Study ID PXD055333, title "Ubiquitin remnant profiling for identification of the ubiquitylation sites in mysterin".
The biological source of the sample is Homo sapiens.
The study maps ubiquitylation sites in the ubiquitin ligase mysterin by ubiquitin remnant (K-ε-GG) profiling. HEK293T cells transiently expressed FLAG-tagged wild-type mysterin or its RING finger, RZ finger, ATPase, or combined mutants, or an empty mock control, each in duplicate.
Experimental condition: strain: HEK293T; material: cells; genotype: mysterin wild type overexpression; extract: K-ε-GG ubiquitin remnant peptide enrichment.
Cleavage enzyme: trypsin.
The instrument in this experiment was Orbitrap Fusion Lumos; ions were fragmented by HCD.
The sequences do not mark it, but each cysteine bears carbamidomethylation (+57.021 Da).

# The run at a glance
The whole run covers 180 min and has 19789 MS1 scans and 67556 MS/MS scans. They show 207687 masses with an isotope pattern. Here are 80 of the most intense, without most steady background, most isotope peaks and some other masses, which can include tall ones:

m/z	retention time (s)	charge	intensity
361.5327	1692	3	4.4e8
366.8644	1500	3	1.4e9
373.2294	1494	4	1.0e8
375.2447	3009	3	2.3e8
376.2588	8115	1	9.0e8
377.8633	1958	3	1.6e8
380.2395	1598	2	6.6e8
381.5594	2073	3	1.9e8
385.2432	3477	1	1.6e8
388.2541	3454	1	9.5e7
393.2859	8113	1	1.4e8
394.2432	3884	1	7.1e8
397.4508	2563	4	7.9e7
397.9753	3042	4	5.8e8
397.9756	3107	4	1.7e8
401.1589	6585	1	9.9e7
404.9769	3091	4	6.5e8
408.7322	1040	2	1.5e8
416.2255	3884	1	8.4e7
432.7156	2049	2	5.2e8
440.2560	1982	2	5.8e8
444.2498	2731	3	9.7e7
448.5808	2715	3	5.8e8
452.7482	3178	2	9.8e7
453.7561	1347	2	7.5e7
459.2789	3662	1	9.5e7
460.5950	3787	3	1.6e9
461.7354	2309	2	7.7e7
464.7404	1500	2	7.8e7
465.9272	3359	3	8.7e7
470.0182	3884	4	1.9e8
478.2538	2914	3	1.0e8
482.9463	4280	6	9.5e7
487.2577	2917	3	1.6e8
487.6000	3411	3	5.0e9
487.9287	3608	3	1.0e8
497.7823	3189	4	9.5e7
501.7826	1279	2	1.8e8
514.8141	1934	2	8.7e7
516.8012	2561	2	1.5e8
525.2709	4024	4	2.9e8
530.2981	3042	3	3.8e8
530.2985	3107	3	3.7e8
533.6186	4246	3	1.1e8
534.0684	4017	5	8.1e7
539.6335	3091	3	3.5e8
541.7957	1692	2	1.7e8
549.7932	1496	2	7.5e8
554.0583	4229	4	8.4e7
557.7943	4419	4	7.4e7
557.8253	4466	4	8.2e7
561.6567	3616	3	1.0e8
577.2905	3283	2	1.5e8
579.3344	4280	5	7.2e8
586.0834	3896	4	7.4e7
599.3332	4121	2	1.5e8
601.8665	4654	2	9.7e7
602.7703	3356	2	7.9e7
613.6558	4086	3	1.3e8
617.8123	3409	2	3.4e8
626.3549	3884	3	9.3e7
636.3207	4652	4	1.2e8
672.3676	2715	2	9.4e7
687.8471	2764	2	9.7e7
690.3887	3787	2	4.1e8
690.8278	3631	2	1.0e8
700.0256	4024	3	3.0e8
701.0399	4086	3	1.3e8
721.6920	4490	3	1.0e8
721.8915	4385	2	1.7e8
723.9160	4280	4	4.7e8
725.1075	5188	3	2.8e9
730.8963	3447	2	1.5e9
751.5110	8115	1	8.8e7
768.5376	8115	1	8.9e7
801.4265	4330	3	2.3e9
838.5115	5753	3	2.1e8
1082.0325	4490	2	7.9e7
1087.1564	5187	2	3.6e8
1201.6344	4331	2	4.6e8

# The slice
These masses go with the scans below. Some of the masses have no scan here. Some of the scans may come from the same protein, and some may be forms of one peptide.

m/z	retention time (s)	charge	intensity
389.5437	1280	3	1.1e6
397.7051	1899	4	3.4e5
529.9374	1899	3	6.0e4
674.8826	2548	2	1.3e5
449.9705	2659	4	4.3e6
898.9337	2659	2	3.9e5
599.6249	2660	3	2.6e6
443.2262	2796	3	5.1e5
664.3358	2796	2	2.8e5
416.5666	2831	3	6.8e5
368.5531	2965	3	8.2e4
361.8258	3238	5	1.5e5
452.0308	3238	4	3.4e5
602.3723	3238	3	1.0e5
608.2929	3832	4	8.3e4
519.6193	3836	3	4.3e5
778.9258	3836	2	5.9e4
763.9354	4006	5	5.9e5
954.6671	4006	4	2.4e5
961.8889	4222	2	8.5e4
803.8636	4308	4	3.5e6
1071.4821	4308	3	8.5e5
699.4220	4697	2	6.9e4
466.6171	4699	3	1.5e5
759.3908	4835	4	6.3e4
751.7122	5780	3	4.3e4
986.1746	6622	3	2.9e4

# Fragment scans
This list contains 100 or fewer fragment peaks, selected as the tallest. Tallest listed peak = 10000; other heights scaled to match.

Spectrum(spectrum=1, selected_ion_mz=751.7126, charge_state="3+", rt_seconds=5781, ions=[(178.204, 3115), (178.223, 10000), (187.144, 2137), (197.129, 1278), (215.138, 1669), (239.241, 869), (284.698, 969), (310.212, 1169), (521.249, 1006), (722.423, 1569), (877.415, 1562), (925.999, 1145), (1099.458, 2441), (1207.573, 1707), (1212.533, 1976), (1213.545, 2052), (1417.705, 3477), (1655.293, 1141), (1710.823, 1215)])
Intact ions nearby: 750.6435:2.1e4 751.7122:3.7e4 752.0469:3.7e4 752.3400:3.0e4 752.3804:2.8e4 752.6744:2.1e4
Peak assignments:
a2	187.144
b2-H2O	197.129
b2	215.138
b3-H2O	310.212
y13 2+	877.415
y8	1099.458
y9	1212.533
y9 M+1	1213.545
Proposed sequence: LTITALGEK[GG]LNDYWNEMK, uncertain

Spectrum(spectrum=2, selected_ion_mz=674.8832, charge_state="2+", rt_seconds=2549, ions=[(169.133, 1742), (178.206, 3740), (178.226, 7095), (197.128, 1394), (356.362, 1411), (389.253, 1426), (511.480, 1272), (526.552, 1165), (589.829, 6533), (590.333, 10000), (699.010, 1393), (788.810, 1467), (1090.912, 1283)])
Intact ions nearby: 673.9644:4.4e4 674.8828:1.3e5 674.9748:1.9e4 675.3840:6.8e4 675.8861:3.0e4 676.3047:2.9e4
Peak assignments: no ion series assigned
Proposed sequence: unassigned

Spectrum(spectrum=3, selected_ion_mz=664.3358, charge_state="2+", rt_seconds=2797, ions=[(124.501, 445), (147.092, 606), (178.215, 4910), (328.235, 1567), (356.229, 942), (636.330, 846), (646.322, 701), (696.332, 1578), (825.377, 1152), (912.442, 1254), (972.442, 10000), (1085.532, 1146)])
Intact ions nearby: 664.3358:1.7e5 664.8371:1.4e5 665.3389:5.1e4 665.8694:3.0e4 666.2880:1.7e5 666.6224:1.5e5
Peak assignments:
a2	328.235
b2	356.229
y5	696.332
y6	825.377
y7	972.442
y8	1085.532
Proposed sequence: K[GG]IFEYETQR, secure

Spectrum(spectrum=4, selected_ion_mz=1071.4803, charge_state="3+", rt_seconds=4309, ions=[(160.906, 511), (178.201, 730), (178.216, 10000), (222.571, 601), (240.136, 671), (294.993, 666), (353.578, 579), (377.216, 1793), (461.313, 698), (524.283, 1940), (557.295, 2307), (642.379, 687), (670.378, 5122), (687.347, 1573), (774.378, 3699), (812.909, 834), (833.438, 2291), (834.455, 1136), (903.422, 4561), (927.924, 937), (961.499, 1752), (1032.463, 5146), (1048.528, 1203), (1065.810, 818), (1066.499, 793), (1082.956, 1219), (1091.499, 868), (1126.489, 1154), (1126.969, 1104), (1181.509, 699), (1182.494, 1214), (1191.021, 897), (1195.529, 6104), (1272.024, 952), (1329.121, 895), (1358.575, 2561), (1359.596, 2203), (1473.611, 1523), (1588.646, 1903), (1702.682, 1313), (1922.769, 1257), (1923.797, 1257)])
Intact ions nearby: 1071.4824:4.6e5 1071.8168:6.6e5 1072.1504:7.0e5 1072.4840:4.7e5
Peak assignments:
b2-H2O	240.136
y3	377.216
y4	524.283
b5	557.295
a6	642.379
b6	670.378
y5	687.347
y6	774.378
b13 2+	812.909
b7	833.438
y7	903.422
b15 2+	927.924
b8	961.499
y8	1032.463
b9	1048.528
precursor-NH3 3+	1065.810
y16 2+	1082.956
y17 2+	1126.489
y18-H2O 2+	1181.509
y9	1195.529
y19 2+	1272.024
y10	1358.575
y11	1473.611
y12	1588.646
y13	1702.682
y15	1922.769
Proposed sequence: KEDALLYQSK[GG]GYNDDYYEESYFTTR, secure

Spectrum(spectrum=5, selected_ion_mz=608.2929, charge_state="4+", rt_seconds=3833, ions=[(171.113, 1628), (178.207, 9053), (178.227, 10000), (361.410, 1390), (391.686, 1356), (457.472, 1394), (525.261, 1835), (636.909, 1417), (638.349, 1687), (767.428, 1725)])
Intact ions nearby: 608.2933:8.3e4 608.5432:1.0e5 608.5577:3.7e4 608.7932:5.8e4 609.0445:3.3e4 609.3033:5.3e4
Peak assignments:
y4	525.261
y5	638.349
y12 2+	767.428
Proposed sequence: GDADM[Oxidation]YDLPK[GG]KEDALLYQSK, outside chance; or GDADM[Oxidation]YDLPKK[GG]EDALLYQSK, outside chance
The fragments leave the site open.

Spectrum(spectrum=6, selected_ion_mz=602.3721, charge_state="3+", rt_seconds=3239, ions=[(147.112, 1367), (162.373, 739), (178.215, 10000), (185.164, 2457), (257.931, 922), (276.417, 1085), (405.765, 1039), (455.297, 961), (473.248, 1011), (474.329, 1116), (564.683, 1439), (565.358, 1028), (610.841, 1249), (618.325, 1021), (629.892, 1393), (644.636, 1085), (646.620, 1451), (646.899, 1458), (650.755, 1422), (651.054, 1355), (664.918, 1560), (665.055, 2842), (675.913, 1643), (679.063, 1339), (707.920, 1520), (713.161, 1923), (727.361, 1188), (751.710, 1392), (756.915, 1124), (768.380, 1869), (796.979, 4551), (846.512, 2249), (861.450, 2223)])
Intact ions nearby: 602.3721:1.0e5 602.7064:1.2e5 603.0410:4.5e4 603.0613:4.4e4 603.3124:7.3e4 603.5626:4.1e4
Peak assignments:
y1	147.112
a2	185.164
b3	455.297
y4	474.329
y12 2+	675.913
y13 2+	796.979
y14 2+	846.512
Proposed sequence: IVK[GG]ANKLDHVVTIIK, probable

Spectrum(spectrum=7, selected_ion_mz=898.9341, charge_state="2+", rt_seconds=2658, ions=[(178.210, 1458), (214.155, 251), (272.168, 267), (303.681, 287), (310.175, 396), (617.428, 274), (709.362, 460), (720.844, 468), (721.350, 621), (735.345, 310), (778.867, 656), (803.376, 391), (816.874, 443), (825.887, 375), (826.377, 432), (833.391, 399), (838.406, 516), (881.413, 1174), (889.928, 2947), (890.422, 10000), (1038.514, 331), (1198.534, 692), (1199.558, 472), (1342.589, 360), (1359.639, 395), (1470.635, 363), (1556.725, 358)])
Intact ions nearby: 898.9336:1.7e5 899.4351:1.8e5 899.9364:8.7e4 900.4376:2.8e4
Peak assignments:
a2	214.155
y2	310.175
y5	709.362
y10 2+	720.844
y10 2+ M+1	721.350
b11-H2O 2+	735.345
b12-H2O 2+	816.874
b12 2+	825.887
y12-NH3 2+	826.377
y6	838.406
precursor-H2O 2+	889.928
precursor-NH3 2+	890.422
y8	1038.514
y9	1198.534
b10-NH3	1342.589
b10	1359.639
b11-NH3	1470.635
Proposed sequence: QLDK[GG]CSIERDQYK, secure

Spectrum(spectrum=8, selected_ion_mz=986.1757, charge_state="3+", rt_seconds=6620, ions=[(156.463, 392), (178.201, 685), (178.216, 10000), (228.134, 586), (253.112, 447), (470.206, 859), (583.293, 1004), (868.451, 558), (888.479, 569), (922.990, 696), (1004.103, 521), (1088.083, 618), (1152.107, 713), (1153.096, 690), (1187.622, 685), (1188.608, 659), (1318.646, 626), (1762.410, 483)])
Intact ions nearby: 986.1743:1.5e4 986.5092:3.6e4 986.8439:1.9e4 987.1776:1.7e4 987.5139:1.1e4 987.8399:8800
Peak assignments:
b4	470.206
b5	583.293
y17 2+	922.990
y20 2+	1152.107
y21 2+	1187.622
y11	1318.646
Proposed sequence: [Gln->pyro-Glu]-QMINLAESK[GG]ASLAAILEHSLFSTEQK, uncertain

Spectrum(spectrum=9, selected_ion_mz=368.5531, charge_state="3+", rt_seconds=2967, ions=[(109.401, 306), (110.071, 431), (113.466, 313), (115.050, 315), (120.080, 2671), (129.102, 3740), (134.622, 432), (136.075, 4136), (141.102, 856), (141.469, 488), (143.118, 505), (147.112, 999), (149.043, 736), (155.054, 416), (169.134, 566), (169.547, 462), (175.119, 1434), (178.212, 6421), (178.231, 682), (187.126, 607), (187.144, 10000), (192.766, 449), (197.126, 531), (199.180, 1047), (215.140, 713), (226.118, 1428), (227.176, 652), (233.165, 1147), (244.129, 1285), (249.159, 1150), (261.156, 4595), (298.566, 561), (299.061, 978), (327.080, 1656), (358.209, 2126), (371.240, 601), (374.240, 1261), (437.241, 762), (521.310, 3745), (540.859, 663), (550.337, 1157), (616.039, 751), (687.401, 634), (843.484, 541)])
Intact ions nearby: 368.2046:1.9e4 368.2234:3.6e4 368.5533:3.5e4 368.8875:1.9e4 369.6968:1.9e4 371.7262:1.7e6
Peak assignments:
imm(F)	120.080
y1-H2O	129.102
y1	147.112
a2	215.140
y2-NH3	244.129
y2	261.156
y3	374.240
y4	521.310
Proposed sequence: ELNILFLNK, favoured

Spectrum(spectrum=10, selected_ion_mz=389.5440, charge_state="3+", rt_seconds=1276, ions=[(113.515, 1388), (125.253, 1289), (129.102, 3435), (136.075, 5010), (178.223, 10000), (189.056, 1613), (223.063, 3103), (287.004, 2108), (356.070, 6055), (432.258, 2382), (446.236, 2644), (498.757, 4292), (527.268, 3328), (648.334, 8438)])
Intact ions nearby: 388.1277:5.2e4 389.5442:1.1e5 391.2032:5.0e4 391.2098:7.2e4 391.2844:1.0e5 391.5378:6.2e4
Peak assignments:
y1-H2O	129.102
imm(Y)	136.075
y3	432.258
b6 2+	446.236
y7 2+	527.268
y5	648.334
Proposed sequence: IYK[GG]TDREK, secure

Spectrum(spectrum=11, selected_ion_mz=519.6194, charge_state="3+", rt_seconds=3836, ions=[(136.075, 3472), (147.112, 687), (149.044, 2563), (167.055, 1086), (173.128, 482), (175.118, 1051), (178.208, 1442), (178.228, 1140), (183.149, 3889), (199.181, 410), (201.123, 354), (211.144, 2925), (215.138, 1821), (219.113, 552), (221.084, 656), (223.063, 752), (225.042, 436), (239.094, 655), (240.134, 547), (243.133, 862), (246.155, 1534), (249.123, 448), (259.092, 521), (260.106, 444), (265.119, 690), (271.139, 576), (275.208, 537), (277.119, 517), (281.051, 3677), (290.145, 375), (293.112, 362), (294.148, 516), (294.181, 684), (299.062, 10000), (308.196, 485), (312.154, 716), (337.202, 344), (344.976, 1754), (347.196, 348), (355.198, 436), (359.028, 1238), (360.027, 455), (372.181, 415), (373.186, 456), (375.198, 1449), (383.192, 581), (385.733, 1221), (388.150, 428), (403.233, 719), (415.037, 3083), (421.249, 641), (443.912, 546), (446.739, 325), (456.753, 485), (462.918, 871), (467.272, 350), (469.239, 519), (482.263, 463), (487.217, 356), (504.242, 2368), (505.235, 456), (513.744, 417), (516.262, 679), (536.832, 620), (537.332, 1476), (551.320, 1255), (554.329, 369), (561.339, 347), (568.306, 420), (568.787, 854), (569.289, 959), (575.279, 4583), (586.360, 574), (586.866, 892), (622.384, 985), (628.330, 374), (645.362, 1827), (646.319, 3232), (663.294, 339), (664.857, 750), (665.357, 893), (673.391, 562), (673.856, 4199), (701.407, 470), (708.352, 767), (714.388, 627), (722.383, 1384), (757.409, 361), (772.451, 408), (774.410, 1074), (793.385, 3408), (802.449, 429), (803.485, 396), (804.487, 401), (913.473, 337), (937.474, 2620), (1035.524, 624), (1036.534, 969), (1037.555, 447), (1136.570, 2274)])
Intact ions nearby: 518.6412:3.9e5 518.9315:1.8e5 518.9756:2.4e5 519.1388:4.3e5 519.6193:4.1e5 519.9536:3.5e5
Peak assignments:
y1	175.118
a2	183.149
b2	211.144
y2	246.155
b3	308.196
y3	375.198
y4-NH3	487.217
y4	504.242
int. PITK[GG]	554.329
y9 2+	568.787
y9 2+ M+1	569.289
y5	575.279
y6	646.319
y11-H2O 2+	664.857
y11-H2O 2+ M+1	665.357
y11 2+	673.856
y12 2+	722.383
y7	793.385
y8	1035.524
y9	1136.570
Proposed sequence: LPPITK[GG]FAAEEAR, secure

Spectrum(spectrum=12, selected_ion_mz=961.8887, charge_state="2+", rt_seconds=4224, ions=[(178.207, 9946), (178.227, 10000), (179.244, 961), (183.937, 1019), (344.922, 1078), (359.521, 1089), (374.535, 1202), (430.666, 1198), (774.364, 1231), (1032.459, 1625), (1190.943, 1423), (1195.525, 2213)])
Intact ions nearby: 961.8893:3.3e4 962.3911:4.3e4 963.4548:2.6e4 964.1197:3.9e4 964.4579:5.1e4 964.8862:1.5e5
Compared with scan 4, the neutral mass is about 1289.66 Da lighter. Shared peaks include that scan's y6, y8 and y9.
Peak assignments:
y6	774.364
y8	1032.459
y9	1195.525
Proposed sequence: GYNDDYYEESYFTTR, uncertain

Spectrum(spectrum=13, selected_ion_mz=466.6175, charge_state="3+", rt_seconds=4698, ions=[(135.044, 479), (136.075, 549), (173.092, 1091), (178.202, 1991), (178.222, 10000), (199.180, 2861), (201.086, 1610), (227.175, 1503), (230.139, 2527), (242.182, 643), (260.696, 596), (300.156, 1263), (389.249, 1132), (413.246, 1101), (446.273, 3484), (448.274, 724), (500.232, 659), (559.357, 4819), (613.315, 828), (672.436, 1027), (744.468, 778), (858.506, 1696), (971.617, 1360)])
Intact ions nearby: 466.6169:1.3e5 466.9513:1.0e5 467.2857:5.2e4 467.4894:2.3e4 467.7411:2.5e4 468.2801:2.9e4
Peak assignments:
a2	199.180
b2	227.175
int. LDA	300.156
y2	389.249
y3	446.273
y4	559.357
y5	672.436
y7	858.506
Proposed sequence: LLAELDAIIGK[GG]K, probable

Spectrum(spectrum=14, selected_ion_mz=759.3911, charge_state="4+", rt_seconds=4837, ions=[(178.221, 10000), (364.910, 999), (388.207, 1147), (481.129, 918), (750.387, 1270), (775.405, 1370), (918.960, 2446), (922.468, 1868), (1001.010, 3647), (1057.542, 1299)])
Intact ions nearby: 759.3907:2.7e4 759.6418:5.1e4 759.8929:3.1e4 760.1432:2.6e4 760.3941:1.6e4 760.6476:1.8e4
Peak assignments:
b7 2+	388.207
b7	775.405
y15 2+	918.960
b8	922.468
Proposed sequence: LHGLPEQFLYGTATK[GG]HLTYNDFINK, uncertain; or LHGLPEQFLYGTATKHLTYNDFINK[GG], outside chance
The fragments leave the site open.

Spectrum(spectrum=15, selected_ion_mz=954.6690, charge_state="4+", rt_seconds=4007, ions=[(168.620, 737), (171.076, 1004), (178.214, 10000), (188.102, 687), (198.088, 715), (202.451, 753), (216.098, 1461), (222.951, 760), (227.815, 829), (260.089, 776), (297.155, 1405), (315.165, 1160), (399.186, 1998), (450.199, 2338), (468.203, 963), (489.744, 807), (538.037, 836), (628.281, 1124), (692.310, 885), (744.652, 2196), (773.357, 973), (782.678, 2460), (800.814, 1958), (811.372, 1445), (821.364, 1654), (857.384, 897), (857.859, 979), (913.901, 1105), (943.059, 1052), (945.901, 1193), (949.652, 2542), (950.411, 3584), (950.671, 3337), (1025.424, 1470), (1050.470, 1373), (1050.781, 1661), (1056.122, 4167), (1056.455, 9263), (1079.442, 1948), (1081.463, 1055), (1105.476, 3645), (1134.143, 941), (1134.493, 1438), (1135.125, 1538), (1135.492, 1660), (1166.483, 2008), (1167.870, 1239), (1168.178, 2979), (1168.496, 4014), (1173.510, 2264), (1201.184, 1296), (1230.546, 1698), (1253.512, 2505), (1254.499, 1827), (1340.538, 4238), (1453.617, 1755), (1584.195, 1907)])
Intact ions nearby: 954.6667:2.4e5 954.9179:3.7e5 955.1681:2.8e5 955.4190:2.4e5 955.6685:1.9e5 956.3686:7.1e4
Peak assignments:
a2	188.102
b2-H2O	198.088
b2	216.098
b3-H2O	297.155
b3	315.165
b4-NH3	399.186
y4	692.310
y5	821.364
y6	950.411
y26 3+	1056.122
y26 3+ M+1	1056.455
y7	1079.442
y28 3+	1134.143
y8	1166.483
b21-NH3 2+	1173.510
y9	1253.512
y10	1340.538
y11	1453.617
Proposed sequence: QSVTSFPDADAFHHQVHDDDLLSSSEEECK[GG]DR, probable

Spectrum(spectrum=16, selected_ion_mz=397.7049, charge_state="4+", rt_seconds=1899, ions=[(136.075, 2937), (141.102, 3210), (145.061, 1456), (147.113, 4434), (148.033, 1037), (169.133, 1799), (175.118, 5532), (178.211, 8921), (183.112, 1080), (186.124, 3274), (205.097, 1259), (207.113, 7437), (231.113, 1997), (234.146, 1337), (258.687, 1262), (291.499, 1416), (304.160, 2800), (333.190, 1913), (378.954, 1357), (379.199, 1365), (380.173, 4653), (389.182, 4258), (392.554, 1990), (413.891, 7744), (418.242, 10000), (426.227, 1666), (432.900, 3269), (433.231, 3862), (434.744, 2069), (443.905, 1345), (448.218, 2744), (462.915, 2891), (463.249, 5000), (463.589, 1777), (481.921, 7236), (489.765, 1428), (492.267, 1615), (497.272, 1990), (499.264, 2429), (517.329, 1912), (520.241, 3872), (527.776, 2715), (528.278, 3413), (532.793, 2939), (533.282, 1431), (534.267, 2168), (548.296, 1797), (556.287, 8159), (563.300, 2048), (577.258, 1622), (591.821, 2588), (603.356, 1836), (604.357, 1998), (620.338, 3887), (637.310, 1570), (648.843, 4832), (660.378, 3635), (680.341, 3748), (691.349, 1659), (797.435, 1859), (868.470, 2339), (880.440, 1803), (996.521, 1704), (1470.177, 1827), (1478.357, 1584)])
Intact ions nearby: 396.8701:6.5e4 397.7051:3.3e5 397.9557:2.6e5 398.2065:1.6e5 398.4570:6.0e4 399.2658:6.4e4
Peak assignments:
b2	145.061
y1	175.118
int. FGK	333.190
y10 3+	413.891
y4	418.242
y7-NH3 2+	426.227
y11 3+	432.900
y11 3+ M+1	433.231
y7 2+	434.744
int. FGKD	448.218
y12 3+	481.921
y8-H2O 2+	489.765
y9 2+	556.287
y10 2+	620.338
y11 2+	648.843
y5	660.378
y6	797.435
y7	868.470
y8	996.521
Proposed sequence: GSFGKDQAHK[GG]GSVR, secure

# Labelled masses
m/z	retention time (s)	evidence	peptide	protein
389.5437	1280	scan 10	IYK[GG]TDREK	UBE2D2
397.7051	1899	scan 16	GSFGKDQAHK[GG]GSVR	WDR36
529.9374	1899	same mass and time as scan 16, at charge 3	GSFGKDQAHK[GG]GSVR	WDR36
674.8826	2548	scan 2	unknown	-
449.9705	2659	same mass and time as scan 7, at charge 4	QLDK[GG]CSIERDQYK	MORC3
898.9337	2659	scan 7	QLDK[GG]CSIERDQYK	MORC3
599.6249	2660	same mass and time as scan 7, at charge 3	QLDK[GG]CSIERDQYK	MORC3
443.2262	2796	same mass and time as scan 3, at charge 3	K[GG]IFEYETQR	EMD
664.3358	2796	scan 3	K[GG]IFEYETQR	EMD
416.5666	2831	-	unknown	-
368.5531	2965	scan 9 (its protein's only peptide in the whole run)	ELNILFLNK (uncertain)	CADM2, if the peptide is right (rests on one peptide)
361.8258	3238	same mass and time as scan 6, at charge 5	IVK[GG]ANKLDHVVTIIK	PRMT1
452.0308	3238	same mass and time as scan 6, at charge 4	IVK[GG]ANKLDHVVTIIK	PRMT1
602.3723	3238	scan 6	IVK[GG]ANKLDHVVTIIK	PRMT1
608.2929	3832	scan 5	GDADM[Oxidation]YDLPK[GG]KEDALLYQSK (only a guess)	EMD, if the peptide is right
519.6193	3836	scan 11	LPPITK[GG]FAAEEAR	WDR36
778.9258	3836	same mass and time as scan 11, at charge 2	LPPITK[GG]FAAEEAR	WDR36
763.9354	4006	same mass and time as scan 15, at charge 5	QSVTSFPDADAFHHQVHDDDLLSSSEEECK[GG]DR	EMD
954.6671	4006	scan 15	QSVTSFPDADAFHHQVHDDDLLSSSEEECK[GG]DR	EMD
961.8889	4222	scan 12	GYNDDYYEESYFTTR (uncertain)	EMD, if the peptide is right
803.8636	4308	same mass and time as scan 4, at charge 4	KEDALLYQSK[GG]GYNDDYYEESYFTTR	EMD
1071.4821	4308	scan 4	KEDALLYQSK[GG]GYNDDYYEESYFTTR	EMD
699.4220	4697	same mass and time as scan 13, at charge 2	LLAELDAIIGK[GG]K	MORC3
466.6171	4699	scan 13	LLAELDAIIGK[GG]K	MORC3
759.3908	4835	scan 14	LHGLPEQFLYGTATK[GG]HLTYNDFINK (uncertain)	TOP2B, if the peptide is right
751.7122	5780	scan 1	LTITALGEK[GG]LNDYWNEMK (uncertain)	MORC3, if the peptide is right
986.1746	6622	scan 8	[Gln->pyro-Glu]-QMINLAESK[GG]ASLAAILEHSLFSTEQK (uncertain)	MORC3, if the peptide is right

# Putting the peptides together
- Scans 3, 4 and 15: 3 peptides of Emerin (EMD, P50402). These scans cover residues 37-45, 79-103 and 119-150 of its 254 residues. Scans 5 and 12 may belong here too.
- Scans 7 and 13: 2 peptides of MORC family CW-type zinc finger protein 3 (MORC3, Q14149). These scans cover residues 181-192 and 822-834 of its 939 residues. Scans 1 and 8 may belong here too.
- Scans 11 and 16: 2 peptides of WD repeat-containing protein 36 (WDR36, Q8NI36). These scans cover residues 385-397 and 474-487 of its 895 residues.